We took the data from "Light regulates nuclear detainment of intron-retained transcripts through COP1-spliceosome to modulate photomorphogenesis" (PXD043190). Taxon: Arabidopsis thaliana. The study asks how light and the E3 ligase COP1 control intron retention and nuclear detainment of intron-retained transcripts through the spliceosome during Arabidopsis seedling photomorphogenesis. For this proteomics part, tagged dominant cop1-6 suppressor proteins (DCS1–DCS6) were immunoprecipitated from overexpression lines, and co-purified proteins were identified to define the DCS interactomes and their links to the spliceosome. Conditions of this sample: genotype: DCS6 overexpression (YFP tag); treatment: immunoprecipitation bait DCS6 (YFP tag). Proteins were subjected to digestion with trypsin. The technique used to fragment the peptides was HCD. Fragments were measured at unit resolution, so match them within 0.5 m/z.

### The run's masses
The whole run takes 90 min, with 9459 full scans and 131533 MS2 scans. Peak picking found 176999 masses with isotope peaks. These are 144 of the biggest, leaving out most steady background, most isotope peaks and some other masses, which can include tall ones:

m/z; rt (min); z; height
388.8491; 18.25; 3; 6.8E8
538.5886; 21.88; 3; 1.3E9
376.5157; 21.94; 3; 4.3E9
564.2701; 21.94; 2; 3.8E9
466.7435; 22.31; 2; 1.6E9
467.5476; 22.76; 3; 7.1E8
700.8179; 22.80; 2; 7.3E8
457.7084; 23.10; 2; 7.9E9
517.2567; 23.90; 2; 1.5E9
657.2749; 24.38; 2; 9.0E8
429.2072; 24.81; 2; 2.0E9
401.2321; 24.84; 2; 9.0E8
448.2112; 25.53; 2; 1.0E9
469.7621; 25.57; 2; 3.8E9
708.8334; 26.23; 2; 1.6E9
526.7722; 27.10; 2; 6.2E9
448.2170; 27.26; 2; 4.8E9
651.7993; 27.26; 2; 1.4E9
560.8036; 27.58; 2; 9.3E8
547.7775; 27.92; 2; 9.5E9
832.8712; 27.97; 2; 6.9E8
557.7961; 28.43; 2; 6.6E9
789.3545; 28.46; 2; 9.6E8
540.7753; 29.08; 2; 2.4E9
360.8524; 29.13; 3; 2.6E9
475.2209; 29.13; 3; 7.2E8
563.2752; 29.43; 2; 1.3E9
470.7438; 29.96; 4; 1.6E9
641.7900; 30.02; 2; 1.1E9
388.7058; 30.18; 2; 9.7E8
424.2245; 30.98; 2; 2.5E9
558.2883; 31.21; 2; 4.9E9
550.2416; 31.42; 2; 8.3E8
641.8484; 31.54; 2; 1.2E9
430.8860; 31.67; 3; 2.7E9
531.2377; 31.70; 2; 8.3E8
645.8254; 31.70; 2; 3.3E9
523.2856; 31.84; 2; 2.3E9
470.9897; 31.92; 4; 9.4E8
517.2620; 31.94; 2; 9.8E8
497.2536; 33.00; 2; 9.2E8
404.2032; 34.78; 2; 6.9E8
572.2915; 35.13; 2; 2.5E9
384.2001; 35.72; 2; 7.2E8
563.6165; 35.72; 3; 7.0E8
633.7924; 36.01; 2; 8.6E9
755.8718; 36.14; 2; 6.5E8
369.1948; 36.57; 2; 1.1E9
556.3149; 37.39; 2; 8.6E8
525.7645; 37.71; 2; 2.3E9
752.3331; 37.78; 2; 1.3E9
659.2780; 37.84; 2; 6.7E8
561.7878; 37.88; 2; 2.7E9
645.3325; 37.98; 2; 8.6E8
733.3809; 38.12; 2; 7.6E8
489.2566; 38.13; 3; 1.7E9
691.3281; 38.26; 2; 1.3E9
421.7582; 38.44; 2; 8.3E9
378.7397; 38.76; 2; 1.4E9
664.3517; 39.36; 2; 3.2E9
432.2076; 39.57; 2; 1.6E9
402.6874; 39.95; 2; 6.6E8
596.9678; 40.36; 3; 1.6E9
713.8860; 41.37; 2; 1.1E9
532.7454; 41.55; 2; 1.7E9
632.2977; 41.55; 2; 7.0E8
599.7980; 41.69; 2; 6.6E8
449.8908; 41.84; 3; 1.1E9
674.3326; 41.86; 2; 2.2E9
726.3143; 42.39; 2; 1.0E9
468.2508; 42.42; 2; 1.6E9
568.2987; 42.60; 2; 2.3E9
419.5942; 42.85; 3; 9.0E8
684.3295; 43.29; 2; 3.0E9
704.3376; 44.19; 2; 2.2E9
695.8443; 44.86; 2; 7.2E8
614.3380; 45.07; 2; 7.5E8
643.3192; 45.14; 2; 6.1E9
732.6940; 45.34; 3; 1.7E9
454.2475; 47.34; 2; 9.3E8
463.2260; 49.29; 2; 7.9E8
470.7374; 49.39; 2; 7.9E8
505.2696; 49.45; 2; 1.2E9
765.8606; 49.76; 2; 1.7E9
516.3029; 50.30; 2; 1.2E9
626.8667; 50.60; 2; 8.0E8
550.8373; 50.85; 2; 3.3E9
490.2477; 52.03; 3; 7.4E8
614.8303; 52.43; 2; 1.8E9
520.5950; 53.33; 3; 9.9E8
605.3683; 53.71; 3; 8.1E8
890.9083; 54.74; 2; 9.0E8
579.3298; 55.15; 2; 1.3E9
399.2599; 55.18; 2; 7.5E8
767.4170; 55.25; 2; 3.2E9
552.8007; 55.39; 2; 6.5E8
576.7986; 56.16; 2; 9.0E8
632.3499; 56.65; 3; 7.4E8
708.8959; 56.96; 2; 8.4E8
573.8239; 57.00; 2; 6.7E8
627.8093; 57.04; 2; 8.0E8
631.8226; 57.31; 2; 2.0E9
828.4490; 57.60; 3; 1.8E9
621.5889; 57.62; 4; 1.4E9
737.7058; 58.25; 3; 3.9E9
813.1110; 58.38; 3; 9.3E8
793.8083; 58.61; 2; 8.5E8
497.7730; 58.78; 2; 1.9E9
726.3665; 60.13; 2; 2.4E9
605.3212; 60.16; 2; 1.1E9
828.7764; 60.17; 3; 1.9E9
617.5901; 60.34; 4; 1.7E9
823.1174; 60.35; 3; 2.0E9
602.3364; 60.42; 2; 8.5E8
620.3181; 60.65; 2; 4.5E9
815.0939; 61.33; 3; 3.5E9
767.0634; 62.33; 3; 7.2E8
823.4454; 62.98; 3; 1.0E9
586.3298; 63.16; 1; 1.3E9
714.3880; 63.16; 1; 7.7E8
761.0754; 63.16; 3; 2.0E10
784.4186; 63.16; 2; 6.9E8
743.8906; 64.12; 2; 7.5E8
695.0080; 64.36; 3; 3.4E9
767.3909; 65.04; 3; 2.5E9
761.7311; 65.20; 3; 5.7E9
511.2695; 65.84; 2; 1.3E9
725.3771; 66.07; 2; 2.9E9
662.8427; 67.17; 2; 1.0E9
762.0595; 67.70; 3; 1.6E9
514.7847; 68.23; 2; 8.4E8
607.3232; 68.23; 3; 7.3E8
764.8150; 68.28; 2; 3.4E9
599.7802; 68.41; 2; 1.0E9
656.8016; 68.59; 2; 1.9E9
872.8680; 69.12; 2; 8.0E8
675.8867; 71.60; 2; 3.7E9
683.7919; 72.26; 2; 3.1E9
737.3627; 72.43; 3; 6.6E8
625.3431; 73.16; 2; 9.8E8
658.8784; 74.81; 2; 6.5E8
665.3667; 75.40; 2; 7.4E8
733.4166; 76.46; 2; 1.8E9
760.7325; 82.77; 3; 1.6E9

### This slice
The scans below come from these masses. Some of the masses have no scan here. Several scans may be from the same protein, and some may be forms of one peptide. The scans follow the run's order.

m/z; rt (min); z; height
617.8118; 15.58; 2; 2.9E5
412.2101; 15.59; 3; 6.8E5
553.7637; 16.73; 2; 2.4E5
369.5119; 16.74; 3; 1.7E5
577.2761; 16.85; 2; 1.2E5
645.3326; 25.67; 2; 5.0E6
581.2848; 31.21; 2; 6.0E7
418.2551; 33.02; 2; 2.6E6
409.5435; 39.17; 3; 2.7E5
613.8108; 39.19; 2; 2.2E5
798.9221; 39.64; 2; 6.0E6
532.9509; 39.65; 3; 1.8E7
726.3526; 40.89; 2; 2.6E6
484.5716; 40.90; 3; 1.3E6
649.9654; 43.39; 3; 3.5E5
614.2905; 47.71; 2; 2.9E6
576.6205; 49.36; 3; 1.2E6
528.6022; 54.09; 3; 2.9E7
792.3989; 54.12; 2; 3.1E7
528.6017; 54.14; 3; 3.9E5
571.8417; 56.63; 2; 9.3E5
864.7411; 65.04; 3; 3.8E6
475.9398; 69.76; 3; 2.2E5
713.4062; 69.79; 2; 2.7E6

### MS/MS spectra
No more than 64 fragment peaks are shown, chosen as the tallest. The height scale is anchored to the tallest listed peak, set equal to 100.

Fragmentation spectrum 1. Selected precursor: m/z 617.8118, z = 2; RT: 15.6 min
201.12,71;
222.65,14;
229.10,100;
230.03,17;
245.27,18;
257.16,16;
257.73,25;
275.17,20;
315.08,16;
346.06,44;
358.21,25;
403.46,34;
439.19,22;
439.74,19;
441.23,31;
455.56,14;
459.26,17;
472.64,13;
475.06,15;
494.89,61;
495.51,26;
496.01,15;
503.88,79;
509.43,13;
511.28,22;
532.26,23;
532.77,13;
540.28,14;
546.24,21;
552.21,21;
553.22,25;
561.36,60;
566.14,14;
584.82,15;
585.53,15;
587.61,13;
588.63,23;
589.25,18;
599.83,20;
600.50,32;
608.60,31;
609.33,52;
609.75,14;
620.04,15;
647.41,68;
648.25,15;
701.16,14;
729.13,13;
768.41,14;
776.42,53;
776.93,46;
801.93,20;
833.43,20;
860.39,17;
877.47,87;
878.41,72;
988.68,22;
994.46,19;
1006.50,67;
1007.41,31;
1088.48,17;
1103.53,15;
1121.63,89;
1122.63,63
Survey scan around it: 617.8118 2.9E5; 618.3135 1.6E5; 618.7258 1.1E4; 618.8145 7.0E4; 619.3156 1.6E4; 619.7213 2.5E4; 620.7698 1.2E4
Explained peaks: 275.17 [y2], 403.46 [y3], 532.26 [y4], 647.41 [y5], 776.42 [y6], 877.47 [y7], 1006.50 [y8], 503.88 [y8(2+)], 1121.63 [y9], 561.36 [y9(2+)], 229.10 [b2], 358.21 [b3], 459.26 [b4], 1088.48 [b9], 257.16 [y2-H2O], 1103.53 [y9-H2O], 441.23 [b4-H2O], 201.12 [a2], 608.60 [precursor-H2O(2+)], 648.25 [y5 13C], 1007.41 [y8 13C], 1122.63 [y9 13C]
Best match: LDETEDEKKK - 0.99

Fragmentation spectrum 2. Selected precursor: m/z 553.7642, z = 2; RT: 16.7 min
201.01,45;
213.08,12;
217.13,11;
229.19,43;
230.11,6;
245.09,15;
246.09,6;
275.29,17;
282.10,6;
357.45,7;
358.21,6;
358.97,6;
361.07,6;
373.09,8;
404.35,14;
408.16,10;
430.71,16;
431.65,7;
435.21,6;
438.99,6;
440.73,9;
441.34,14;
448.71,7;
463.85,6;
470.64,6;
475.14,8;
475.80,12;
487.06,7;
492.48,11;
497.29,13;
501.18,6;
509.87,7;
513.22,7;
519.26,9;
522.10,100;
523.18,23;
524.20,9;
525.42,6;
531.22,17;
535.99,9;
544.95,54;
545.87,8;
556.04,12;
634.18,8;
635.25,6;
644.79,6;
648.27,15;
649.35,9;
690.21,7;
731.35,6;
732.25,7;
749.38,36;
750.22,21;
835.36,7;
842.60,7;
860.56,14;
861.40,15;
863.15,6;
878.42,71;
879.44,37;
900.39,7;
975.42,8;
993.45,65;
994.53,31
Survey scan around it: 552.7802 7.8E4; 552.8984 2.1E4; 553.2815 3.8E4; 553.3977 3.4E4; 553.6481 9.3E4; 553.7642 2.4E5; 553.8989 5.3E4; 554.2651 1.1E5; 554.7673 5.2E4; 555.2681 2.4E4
Relative to scan 1, this peptide measures about 128.10 Da lighter. The peaks in common include scan 1's b2 and y2. Shifted by that mass: scan 1's y4 to 404.35 (y3 here), y5 to 519.26 (y4 here), y6 to 648.27 (y5 here), y7 to 749.38 (y6 here), y8 to 878.42 (y7 here).
Explained peaks: 275.29 [y2], 404.35 [y3], 519.26 [y4], 648.27 [y5], 749.38 [y6], 878.42 [y7], 993.45 [y8], 497.29 [y8(2+)], 229.19 [b2], 501.18 [y4-H2O], 731.35 [y6-H2O], 861.40 [y7-NH3], 975.42 [y8-H2O], 441.34 [b4-H2O], 201.01 [a2], 544.95 [precursor-H2O(2+)], 750.22 [y6 13C], 879.44 [y7 13C], 994.53 [y8 13C]
Best match: LDETEDEKK - 0.99

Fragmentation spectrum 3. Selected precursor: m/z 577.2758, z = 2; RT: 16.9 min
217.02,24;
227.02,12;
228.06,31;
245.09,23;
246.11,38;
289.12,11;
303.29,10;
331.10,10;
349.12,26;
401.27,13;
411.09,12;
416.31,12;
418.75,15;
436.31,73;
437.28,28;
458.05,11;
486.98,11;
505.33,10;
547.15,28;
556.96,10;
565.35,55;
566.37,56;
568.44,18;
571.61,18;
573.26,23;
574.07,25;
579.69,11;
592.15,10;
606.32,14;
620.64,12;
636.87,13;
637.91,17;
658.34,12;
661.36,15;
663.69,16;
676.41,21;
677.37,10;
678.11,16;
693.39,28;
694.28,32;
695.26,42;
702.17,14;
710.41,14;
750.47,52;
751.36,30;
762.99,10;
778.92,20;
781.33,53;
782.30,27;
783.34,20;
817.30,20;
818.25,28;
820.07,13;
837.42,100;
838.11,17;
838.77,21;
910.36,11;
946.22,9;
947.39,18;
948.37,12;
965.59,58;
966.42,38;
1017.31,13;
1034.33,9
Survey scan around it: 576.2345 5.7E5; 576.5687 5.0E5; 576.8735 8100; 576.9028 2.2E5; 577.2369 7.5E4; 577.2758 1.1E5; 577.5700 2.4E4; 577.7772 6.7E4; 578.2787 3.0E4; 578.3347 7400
Explained peaks: 505.33 [y5], 606.32 [y6], 693.39 [y7], 750.47 [y8], 837.42 [y9], 965.59 [y11], 246.11 [b3], 401.27 [y4-NH3], 676.41 [y7-NH3], 228.06 [b3-H2O], 289.12 [a4], 568.44 [precursor-H2O(2+)], 677.37 [y7-NH3 13C], 751.36 [y8 13C], 966.42 [y11 13C]
Best match: STGASGSTSGSVR - 0.99

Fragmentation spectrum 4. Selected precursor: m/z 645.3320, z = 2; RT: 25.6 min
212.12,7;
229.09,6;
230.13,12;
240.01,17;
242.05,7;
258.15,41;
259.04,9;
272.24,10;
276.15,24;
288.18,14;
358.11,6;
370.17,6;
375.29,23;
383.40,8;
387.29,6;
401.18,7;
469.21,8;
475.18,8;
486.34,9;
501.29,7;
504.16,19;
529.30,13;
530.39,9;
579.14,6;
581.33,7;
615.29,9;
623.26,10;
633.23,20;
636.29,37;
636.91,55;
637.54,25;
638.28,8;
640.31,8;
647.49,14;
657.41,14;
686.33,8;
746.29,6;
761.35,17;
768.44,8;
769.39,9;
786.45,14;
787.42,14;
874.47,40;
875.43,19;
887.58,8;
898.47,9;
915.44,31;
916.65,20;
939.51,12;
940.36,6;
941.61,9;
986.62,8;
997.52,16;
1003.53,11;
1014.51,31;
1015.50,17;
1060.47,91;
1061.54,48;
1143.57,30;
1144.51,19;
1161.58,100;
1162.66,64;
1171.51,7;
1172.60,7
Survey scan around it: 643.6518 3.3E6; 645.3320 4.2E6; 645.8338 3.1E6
Explained peaks: 276.15 [y2], 375.29 [y3], 504.16 [y4], 633.23 [y5], 761.35 [y6], 874.47 [y7], 1003.53 [y8], 1060.47 [y9], 1161.58 [y10], 581.33 [y10(2+)], 230.13 [b2], 529.30 [b5], 657.41 [b6], 786.45 [b7], 915.44 [b8], 1014.51 [b9], 1143.57 [b10], 258.15 [y2-H2O], 358.11 [y3-NH3], 486.34 [y4-H2O], 615.29 [y5-H2O], 212.12 [b2-H2O], 640.31 [b6-NH3], 768.44 [b7-H2O], 769.39 [b7-NH3], 898.47 [b8-NH3], 997.52 [b9-NH3], 501.29 [a5], 636.29 [precursor-H2O(2+)], 875.43 [y7 13C], 1015.50 [b9 13C], 1061.54 [y9 13C], 1162.66 [y10 13C]
Best match: KTGELQEEVEK - 0.99

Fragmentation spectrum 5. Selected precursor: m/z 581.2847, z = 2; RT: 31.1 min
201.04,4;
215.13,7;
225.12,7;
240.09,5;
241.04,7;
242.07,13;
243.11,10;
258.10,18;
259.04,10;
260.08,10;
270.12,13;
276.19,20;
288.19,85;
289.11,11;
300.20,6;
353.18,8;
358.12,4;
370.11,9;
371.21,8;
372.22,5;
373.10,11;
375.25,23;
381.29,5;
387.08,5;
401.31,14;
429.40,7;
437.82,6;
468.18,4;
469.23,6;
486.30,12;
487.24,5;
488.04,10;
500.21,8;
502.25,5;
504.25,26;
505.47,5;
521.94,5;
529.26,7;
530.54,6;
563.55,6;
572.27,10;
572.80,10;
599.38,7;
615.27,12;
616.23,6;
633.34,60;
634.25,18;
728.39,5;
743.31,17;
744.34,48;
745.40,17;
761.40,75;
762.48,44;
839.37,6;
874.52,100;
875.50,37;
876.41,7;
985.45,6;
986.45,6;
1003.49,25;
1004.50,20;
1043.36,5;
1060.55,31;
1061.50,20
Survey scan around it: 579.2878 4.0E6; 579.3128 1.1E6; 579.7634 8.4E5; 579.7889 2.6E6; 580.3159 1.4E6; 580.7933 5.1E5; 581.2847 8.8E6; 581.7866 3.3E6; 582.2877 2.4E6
Against scan 4, the neutral mass is about 128.09 Da lighter. Shared peaks include that scan's y2, y3, y4, y5, y6, y7, y8 and y9. Shifted by that mass: that scan's b5 to 401.31 (b4 here), b6 to 529.26 (b5 here).
Explained peaks: 276.19 [y2], 375.25 [y3], 504.25 [y4], 633.34 [y5], 761.40 [y6], 381.29 [y6(2+)], 874.52 [y7], 437.82 [y7(2+)], 1003.49 [y8], 502.25 [y8(2+)], 1060.55 [y9], 288.19 [b3], 401.31 [b4], 529.26 [b5], 258.10 [y2-H2O], 486.30 [y4-H2O], 615.27 [y5-H2O], 743.31 [y6-H2O], 744.34 [y6-NH3], 985.45 [y8-H2O], 270.12 [b3-H2O], 572.27 [precursor-H2O(2+)], 634.25 [y5 13C], 745.40 [y6-NH3 13C], 762.48 [y6 13C], 875.50 [y7 13C], 1061.50 [y9 13C]
Best match: TGELQEEVEK - 0.99

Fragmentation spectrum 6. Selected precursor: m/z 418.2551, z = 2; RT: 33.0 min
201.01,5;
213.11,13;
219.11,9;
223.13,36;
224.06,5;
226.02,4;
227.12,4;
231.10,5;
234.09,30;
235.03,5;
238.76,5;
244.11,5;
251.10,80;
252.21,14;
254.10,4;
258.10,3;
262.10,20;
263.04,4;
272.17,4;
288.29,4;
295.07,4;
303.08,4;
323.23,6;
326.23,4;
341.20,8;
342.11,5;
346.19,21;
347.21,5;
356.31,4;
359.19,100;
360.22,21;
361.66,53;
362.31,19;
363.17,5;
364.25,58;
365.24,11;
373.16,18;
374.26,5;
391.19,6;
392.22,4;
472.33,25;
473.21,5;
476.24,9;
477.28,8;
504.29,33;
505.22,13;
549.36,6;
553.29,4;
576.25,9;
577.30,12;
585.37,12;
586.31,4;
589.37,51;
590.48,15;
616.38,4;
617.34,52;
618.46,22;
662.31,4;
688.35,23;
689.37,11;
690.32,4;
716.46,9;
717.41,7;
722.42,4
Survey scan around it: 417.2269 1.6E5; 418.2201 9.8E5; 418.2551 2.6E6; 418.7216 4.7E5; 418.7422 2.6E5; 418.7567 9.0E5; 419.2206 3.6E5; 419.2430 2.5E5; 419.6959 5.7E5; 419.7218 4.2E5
Explained peaks: 262.10 [y2], 359.19 [y3], 472.33 [y4], 585.37 [y5], 722.42 [y6], 361.66 [y6(2+)], 251.10 [b2], 364.25 [b3], 244.11 [y2-H2O], 341.20 [y3-H2O], 346.19 [b3-H2O], 223.13 [a2], 360.22 [y3 13C], 365.24 [b3 13C], 473.21 [y4 13C], 586.31 [y5 13C]
Best match: IHIIPDK - 0.99

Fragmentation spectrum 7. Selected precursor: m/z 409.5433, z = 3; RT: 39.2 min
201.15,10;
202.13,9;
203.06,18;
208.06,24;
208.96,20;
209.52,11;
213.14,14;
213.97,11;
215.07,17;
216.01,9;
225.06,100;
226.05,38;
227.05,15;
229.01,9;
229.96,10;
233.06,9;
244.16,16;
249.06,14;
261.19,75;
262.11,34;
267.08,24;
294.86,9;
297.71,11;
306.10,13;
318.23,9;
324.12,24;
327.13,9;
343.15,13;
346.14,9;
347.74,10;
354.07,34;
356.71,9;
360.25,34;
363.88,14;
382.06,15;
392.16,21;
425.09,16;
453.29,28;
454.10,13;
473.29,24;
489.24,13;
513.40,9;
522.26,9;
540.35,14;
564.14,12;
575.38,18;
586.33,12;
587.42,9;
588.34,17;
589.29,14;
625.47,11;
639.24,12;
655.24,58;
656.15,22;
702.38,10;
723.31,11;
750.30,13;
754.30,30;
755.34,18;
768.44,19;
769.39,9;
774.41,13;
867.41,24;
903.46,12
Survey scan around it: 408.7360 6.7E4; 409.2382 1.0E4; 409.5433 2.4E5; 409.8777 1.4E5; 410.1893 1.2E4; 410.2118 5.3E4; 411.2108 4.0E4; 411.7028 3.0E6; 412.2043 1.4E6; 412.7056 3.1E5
Explained peaks: 261.19 [y2], 360.25 [y3], 473.29 [y4], 588.34 [y5], 294.86 [y5(2+)], 774.41 [y6], 903.46 [y7], 324.12 [b3], 453.29 [b4], 639.24 [b5], 754.30 [b6], 867.41 [b7], 244.16 [y2-NH3], 755.34 [b6 13C]
Best match: VSHEWDLVNK - 0.99

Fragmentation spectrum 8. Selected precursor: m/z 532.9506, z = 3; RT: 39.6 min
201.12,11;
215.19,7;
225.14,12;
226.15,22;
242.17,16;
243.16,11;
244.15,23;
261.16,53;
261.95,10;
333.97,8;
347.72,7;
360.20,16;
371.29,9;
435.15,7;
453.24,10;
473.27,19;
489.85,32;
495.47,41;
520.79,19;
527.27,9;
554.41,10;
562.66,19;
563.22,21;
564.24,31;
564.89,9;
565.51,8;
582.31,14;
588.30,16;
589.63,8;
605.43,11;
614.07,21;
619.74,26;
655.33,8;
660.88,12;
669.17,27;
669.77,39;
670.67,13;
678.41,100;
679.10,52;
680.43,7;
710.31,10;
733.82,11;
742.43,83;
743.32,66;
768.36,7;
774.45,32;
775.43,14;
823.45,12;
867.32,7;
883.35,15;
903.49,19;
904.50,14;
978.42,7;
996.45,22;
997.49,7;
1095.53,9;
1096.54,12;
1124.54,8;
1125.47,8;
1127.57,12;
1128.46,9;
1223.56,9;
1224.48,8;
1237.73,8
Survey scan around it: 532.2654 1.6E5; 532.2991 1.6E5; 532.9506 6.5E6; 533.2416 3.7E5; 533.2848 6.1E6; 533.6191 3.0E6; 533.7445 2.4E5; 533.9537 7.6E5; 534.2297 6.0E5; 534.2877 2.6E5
Compared with scan 7, this peptide measures about 370.22 Da heavier. Shared peaks include scan 7's y2, y3, y4, y5, y6 and y7. Shifted by that mass: that scan's b4 to 823.45 (b7 here), b6 to 1124.54 (b9 here), b7 to 1237.73 (b10 here).
Explained peaks: 261.16 [y2], 360.20 [y3], 473.27 [y4], 588.30 [y5], 774.45 [y6], 903.49 [y7], 520.79 [y8(2+)], 1127.57 [y9], 564.24 [y9(2+)], 614.07 [y10(2+)], 678.41 [y11(2+)], 742.43 [y12(2+)], 495.47 [y12(3+)], 242.17 [b2], 371.29 [b3], 823.45 [b7], 1124.54 [b9], 563.22 [b9(2+)], 1237.73 [b10], 619.74 [b10(2+)], 244.15 [y2-NH3], 225.14 [b2-NH3], 453.24 [b4-NH3], 669.17 [b11(2+) or y11-H2O(2+)], 527.27 [precursor-H2O(3+)], 775.43 [y6 13C], 904.50 [y7 13C], 1128.46 [y9 13C]
Best match: IKEVSHEWDLVNK - 0.99

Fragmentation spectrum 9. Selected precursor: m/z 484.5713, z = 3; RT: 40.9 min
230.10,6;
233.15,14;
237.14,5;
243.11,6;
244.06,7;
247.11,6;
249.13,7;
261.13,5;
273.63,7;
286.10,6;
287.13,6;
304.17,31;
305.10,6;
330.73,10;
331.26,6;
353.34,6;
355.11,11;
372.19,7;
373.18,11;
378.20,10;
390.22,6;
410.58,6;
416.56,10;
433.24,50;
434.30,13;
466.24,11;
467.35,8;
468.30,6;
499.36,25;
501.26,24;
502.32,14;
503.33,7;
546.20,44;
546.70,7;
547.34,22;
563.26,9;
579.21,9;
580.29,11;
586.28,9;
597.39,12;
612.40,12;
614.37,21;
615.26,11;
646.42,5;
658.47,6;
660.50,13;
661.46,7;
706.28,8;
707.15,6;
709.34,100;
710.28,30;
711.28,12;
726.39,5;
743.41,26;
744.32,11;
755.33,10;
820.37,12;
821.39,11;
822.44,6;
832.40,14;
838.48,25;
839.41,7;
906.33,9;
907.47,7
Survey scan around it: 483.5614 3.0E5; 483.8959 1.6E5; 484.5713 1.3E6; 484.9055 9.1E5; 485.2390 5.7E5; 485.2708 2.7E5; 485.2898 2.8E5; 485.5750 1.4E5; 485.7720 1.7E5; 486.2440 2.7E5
Explained peaks: 304.17 [y2], 433.24 [y3], 546.20 [y4], 273.63 [y4(2+)], 709.34 [y5], 838.48 [y6], 373.18 [b3], 501.26 [b4], 614.37 [b5], 743.41 [b6], 372.19 [b6(2+)], 906.33 [b7], 286.10 [y2-H2O], 287.13 [y2-NH3], 820.37 [y6-H2O], 726.39 [b6-NH3], 230.10 [a2], 355.11 [y5(2+) or b3-H2O], 434.30 [y3 13C], 615.26 [b5 13C], 710.28 [y5 13C], 744.32 [b6 13C], 839.41 [y6 13C], 907.47 [b7 13C]
Best match: KEDQLEYLEER - 0.99

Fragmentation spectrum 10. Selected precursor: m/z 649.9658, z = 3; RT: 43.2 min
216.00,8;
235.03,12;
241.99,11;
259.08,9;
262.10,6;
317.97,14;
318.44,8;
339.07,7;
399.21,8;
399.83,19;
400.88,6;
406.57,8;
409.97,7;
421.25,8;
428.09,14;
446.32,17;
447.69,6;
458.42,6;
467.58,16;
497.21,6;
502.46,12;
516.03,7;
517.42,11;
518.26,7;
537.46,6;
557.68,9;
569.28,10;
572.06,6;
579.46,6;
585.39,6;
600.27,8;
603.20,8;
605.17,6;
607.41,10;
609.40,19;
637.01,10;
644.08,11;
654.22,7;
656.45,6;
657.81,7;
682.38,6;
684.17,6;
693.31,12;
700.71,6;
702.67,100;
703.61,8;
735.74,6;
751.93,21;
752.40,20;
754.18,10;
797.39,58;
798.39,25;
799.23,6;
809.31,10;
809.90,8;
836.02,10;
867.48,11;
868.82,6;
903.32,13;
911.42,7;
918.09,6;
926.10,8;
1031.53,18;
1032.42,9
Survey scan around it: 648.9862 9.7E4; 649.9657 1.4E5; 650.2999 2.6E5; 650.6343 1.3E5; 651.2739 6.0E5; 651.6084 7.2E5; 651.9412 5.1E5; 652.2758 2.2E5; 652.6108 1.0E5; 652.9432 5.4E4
Explained peaks: 317.97 [y3], 502.46 [y5], 603.20 [y6], 797.39 [y8], 399.21 [y8(2+)], 467.58 [y9(2+)], 1031.53 [y10], 609.40 [y11(2+)], 702.67 [y13(2+)], 751.93 [y14(2+)], 809.31 [y15(2+)], 607.41 [y17(3+)], 216.00 [b3], 446.32 [b5], 585.39 [y6-H2O], 682.38 [y7-H2O], 428.09 [b5-H2O], 644.08 [precursor-H2O(3+)], 798.39 [y8 13C], 1032.42 [y10 13C]
Best match: AGSDDVGEWPHPPTPSGNK - 0.99

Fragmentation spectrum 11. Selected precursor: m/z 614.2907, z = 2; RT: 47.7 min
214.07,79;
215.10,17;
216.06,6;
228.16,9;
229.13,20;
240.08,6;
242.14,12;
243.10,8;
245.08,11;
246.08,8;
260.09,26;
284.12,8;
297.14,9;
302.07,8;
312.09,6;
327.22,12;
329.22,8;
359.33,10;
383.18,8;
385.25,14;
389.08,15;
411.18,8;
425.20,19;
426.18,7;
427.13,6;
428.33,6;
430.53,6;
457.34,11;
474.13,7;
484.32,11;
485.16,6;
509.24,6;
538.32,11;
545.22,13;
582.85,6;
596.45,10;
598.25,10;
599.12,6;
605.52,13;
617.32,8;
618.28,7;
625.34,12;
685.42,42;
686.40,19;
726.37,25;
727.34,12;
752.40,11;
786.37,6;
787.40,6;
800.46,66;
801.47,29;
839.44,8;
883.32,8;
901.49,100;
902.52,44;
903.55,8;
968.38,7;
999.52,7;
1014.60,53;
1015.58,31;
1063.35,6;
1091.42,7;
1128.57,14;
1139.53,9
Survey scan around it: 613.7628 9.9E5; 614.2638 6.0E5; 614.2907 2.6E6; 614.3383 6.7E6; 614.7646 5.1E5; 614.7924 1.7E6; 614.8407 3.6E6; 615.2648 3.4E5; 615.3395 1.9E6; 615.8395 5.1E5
Explained peaks: 297.14 [y2], 425.20 [y3], 538.32 [y4], 625.34 [y5], 726.37 [y6], 839.44 [y7], 968.38 [y8], 260.09 [b3], 389.08 [b4], 411.18 [y7-H2O(2+)], 242.14 [b3-H2O], 786.37 [b8-NH3], 474.13 [a5], 605.52 [precursor-H2O(2+)], 426.18 [y3 13C], 727.34 [y6 13C]
Best match: SGDELTSLKDY - 0.90

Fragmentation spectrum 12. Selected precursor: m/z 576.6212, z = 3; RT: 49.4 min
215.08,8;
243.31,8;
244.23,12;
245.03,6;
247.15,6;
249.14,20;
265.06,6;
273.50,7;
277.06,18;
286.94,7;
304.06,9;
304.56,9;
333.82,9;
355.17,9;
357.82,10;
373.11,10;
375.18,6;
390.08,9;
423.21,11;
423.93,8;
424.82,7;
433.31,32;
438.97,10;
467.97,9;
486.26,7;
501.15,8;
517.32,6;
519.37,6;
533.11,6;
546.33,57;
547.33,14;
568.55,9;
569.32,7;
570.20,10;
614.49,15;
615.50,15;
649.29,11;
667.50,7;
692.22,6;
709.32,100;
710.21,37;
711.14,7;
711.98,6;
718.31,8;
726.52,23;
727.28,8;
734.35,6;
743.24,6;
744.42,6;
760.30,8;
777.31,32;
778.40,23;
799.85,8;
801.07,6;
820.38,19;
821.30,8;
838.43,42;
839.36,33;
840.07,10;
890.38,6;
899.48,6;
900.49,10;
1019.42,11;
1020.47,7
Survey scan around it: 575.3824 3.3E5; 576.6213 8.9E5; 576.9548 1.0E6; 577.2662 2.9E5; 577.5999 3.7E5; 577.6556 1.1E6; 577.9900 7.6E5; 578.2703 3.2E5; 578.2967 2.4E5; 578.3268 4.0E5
Against scan 9, the neutral mass is about 276.15 Da heavier. Recurring here: scan 9's y2, y3, y4, y5 and y6. Shifted by that mass: that scan's b3 to 649.29 (b5 here), b5 to 890.38 (b7 here), b6 to 1019.42 (b8 here).
Explained peaks: 304.06 [y2], 433.31 [y3], 546.33 [y4], 709.32 [y5], 355.17 [y5(2+)], 838.43 [y6], 726.52 [y11(2+)], 277.06 [b2], 649.29 [b5], 890.38 [b7], 1019.42 [b8], 692.22 [y5-NH3], 517.32 [b4-NH3], 760.30 [b6-NH3], 249.14 [a2], 777.31 [b6 or b12(2+)], 547.33 [y4 13C], 710.21 [y5 13C], 1020.47 [b8 13C]
Best match: YLKEDQLEYLEER - 0.99

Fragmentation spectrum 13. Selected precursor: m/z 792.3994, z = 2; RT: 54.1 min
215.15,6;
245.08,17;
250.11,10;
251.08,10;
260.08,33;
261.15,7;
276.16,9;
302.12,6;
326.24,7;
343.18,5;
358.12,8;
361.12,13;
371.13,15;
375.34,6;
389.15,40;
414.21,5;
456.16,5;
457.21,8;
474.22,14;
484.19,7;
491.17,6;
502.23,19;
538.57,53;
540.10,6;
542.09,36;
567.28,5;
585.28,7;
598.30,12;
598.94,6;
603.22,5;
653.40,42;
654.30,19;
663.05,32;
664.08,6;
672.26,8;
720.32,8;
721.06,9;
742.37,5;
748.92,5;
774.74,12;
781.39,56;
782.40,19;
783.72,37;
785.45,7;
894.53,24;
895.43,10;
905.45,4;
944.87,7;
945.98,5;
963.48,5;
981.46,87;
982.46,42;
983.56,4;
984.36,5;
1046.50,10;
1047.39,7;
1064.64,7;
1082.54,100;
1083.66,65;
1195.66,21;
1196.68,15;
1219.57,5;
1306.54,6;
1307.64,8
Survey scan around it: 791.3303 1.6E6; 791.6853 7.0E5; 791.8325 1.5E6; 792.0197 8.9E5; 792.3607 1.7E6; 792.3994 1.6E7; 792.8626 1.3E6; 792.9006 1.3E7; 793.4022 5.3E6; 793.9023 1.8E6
Against scan 11, this peptide measures about 356.22 Da heavier. Recurring here: scan 11's b3 and b4. Shifted by that mass: that scan's y2 to 653.40 (y5 here), y3 to 781.39 (y6 here), y4 to 894.53 (y7 here), y5 to 981.46 (y8 here), y6 to 1082.54 (y9 here).
Explained peaks: 276.16 [y2], 375.34 [y3], 653.40 [y5], 781.39 [y6], 894.53 [y7], 981.46 [y8], 1082.54 [y9], 542.09 [y9(2+)], 1195.66 [y10], 598.30 [y10(2+)], 663.05 [y11(2+)], 720.32 [y12(2+)], 748.92 [y13(2+)], 260.08 [b3], 389.15 [b4], 502.23 [b5], 603.22 [b6], 1046.50 [b10], 358.12 [y3-NH3], 963.48 [y8-H2O], 1064.64 [y9-H2O], 1307.64 [y11-NH3], 371.13 [b4-H2O], 484.19 [b5-H2O], 585.28 [b6-H2O], 672.26 [b7-H2O], 785.45 [b8-H2O], 361.12 [a4], 474.22 [a5], 783.72 [precursor-H2O(2+)], 654.30 [y5 13C], 782.40 [y6 13C], 895.43 [y7 13C], 982.46 [y8 13C], 1047.39 [b10 13C], 1083.66 [y9 13C], 1196.68 [y10 13C]
Best match: SGDELTSLKDYVTR - 0.99

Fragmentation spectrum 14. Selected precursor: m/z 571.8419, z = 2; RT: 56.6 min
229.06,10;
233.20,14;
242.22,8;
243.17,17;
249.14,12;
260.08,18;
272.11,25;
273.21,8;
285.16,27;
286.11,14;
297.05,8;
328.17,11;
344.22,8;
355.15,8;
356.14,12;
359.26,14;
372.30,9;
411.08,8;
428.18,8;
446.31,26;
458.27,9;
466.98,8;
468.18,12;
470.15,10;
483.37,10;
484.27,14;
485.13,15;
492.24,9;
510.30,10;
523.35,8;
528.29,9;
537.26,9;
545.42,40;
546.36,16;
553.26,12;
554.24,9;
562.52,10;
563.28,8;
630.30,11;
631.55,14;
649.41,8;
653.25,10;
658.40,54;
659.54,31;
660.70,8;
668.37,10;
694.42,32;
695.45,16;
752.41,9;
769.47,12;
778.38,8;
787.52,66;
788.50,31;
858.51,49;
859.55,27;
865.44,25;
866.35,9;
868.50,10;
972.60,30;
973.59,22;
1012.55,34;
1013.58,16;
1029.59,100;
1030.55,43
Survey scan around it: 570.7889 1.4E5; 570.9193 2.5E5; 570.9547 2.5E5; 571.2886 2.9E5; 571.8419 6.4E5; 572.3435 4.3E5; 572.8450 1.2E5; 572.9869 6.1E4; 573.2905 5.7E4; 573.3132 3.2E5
Explained peaks: 260.08 [y2], 359.26 [y3], 446.31 [y4], 545.42 [y5], 658.40 [y6], 787.52 [y7], 858.51 [y8], 972.60 [y9], 1029.59 [y10], 285.16 [b3], 356.14 [b4], 242.22 [y2-H2O], 243.17 [y2-NH3], 528.29 [y5-NH3], 769.47 [y7-H2O], 1012.55 [y10-NH3], 468.18 [b5-NH3], 865.44 [b9-H2O], 328.17 [a4], 546.36 [y5 13C], 659.54 [y6 13C], 788.50 [y7 13C], 859.55 [y8 13C], 866.35 [b9-H2O 13C], 973.59 [y9 13C], 1013.58 [y10-NH3 13C], 1030.55 [y10 13C]
Best match: IGNAELVSVLK - 0.99

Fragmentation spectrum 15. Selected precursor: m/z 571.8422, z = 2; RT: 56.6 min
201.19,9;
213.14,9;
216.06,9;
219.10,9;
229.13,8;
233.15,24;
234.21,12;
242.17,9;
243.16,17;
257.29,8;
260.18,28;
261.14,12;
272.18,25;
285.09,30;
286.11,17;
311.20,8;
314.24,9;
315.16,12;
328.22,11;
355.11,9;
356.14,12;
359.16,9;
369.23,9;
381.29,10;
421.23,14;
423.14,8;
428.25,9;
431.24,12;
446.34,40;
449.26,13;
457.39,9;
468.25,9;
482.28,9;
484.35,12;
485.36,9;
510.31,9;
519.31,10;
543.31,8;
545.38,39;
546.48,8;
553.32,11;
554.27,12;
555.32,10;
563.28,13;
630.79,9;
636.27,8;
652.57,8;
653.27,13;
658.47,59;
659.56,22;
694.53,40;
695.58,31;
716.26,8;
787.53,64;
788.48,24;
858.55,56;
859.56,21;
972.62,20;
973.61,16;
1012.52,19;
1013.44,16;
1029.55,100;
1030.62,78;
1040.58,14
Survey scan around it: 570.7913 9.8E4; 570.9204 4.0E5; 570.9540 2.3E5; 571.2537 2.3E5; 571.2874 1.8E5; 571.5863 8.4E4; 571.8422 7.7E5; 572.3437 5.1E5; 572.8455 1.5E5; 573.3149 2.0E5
Same precursor as scan 14 and at about the same time. The peaks in common include scan 14's y3, y4, y5, y6, y7, y8, y9 and y10.
Explained peaks: 260.18 [y2], 359.16 [y3], 446.34 [y4], 545.38 [y5], 658.47 [y6], 787.53 [y7], 858.55 [y8], 972.62 [y9], 1029.55 [y10], 285.09 [b3], 356.14 [b4], 242.17 [y2-H2O], 243.16 [y2-NH3], 468.25 [b5-NH3], 328.22 [a4], 546.48 [y5 13C], 659.56 [y6 13C], 788.48 [y7 13C], 859.56 [y8 13C], 973.61 [y9 13C], 1030.62 [y10 13C]
Best match: IGNAELVSVLK - 0.99

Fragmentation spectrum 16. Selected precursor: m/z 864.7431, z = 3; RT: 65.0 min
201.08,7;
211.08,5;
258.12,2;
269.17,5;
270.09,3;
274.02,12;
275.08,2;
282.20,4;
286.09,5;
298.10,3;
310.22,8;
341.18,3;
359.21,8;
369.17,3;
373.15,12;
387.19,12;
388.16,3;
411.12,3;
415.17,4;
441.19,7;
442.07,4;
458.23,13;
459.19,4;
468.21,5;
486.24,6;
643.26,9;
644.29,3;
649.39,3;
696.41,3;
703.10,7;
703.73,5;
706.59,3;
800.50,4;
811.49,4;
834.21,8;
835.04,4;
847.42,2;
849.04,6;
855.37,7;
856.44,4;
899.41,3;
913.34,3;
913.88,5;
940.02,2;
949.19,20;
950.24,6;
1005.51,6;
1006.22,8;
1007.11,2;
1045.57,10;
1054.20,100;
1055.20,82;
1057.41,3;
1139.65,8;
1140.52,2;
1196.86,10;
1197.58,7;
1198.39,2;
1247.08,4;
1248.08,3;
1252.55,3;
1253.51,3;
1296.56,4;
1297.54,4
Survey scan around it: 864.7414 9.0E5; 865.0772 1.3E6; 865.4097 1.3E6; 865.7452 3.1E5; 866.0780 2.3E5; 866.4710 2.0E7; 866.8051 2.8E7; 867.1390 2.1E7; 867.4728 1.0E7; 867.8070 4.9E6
Explained peaks: 310.22 [y2], 441.19 [y3], 643.26 [y5], 855.37 [y7], 849.04 [y15(2+)], 913.34 [y16(2+)], 949.19 [y17(2+)], 1005.51 [y18(2+)], 1054.20 [y19(2+)], 1196.86 [y22(2+)], 1247.08 [y23(2+)], 201.08 [b2], 373.15 [b4], 486.24 [b5], 696.41 [b7], 298.10 [b3-H2O], 468.21 [b5-H2O], 458.23 [a5], 644.29 [y5 13C], 856.44 [y7 13C]
Best match: VTDGLPLAEGLDDGRDLPDSDMYK - 0.99

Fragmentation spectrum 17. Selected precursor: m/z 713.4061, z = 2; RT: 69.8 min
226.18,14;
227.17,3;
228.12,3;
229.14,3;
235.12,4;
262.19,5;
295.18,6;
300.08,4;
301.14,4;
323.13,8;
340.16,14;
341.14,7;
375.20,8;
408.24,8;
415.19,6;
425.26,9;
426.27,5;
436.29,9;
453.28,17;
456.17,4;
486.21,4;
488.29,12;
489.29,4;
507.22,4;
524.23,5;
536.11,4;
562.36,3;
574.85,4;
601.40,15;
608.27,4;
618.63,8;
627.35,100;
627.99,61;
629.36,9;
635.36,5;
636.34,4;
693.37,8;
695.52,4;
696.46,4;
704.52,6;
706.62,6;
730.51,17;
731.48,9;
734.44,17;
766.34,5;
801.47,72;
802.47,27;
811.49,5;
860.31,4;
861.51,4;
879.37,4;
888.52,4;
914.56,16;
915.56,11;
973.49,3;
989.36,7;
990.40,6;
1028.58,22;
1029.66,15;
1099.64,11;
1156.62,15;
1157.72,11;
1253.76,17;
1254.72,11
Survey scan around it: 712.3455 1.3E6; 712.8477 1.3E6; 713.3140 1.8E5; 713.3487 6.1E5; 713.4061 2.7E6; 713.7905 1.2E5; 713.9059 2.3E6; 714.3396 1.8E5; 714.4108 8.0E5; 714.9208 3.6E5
Explained peaks: 262.19 [y2], 375.20 [y3], 488.29 [y4], 601.40 [y5], 730.51 [y6], 801.47 [y7], 914.56 [y8], 1028.58 [y9], 1099.64 [y10], 1156.62 [y11], 1253.76 [y12], 627.35 [y12(2+)], 608.27 [b7-NH3], 704.52 [precursor-H2O(2+)], 489.29 [y4 13C], 731.48 [y6 13C], 802.47 [y7 13C], 915.56 [y8 13C], 1029.66 [y9 13C], 1157.72 [y11 13C], 1254.72 [y12 13C]
Best match: ATPGANIAELIISR - 0.99

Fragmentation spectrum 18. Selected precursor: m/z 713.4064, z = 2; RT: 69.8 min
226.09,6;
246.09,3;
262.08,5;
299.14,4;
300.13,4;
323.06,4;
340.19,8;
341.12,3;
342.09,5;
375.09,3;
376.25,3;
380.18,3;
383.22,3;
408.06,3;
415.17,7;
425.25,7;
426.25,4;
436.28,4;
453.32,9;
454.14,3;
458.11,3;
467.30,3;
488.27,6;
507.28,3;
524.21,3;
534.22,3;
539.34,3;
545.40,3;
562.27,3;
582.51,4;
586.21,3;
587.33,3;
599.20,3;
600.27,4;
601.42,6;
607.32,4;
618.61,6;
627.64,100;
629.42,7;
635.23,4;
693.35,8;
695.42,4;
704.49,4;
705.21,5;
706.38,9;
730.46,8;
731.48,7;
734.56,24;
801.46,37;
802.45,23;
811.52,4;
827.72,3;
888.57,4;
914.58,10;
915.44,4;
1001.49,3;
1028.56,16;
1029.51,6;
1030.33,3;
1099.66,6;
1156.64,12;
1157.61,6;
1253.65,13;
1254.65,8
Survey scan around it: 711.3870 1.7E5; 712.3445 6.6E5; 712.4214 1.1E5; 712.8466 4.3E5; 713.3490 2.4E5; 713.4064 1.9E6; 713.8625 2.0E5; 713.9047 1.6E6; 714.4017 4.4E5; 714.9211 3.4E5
Same precursor as scan 17 and at about the same time. The peaks in common include scan 17's y6, y7, y8, y9, y10, y11, y12 and y12(2+).
Explained peaks: 262.08 [y2], 375.09 [y3], 488.27 [y4], 601.42 [y5], 730.46 [y6], 801.46 [y7], 914.58 [y8], 1028.56 [y9], 1099.66 [y10], 1156.64 [y11], 1253.65 [y12], 627.64 [y12(2+)], 380.18 [b5-H2O], 607.32 [b7-H2O], 299.14 [a4], 802.45 [y7 13C], 915.44 [y8 13C], 1029.51 [y9 13C], 1157.61 [y11 13C], 1254.65 [y12 13C]
Best match: ATPGANIAELIISR - 0.99

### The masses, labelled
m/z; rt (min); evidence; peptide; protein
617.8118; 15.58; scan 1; LDETEDEKKK; HSP90-2 (or a close relative)
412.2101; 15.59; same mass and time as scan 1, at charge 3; LDETEDEKKK; HSP90-2 (or a close relative)
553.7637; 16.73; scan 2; LDETEDEKK; HSP90-2 (or a close relative)
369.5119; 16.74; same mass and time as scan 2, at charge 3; LDETEDEKK; HSP90-2 (or a close relative)
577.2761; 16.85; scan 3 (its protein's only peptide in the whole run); STGASGSTSGSVR; ATL6 (rests on one peptide)
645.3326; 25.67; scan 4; KTGELQEEVEK; GRXS14
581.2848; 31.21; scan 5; TGELQEEVEK; GRXS14
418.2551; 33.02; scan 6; IHIIPDK; HSP90-2 (or a close relative)
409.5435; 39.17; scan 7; VSHEWDLVNK; HSP90-2 (or a close relative)
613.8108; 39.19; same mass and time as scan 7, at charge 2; VSHEWDLVNK; HSP90-2 (or a close relative)
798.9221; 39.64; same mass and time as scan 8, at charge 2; IKEVSHEWDLVNK; HSP90-2 (or a close relative)
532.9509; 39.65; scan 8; IKEVSHEWDLVNK; HSP90-2 (or a close relative)
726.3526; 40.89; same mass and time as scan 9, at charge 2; KEDQLEYLEER; HSP90-2
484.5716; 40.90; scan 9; KEDQLEYLEER; HSP90-2
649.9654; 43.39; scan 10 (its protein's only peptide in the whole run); AGSDDVGEWPHPPTPSGNK; MKP1 (rests on one peptide)
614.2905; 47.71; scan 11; SGDELTSLKDY; HSP90-2 (or a close relative)
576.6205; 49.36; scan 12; YLKEDQLEYLEER; HSP90-2
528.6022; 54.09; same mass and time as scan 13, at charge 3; SGDELTSLKDYVTR; HSP90-2 (or a close relative)
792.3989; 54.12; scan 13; SGDELTSLKDYVTR; HSP90-2 (or a close relative)
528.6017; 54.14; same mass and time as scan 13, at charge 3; SGDELTSLKDYVTR; HSP90-2 (or a close relative)
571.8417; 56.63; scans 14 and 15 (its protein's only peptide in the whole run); IGNAELVSVLK; PGG domain-containing protein (A0A178VYC8) (rests on one peptide)
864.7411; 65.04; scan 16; VTDGLPLAEGLDDGRDLPDSDMYK; SEC221
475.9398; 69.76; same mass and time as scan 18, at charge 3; ATPGANIAELIISR; TSN2
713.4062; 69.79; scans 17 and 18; ATPGANIAELIISR; TSN2

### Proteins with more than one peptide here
- Scans 1, 2, 6, 7, 8, 9, 11, 12 and 13: 9 peptides of Heat shock protein 90-2 (HSP90-2, P55737). These scans cover residues 65-71, 177-189, 251-263, 441-454 and 522-531 of its 699 residues. 7 of the peptides could also come from a close relative.
- Scans 4 and 5: 2 peptides of Monothiol glutaredoxin-S14, chloroplastic (GRXS14, Q84Y95). These scans cover residues 159-169 of its 173 residues.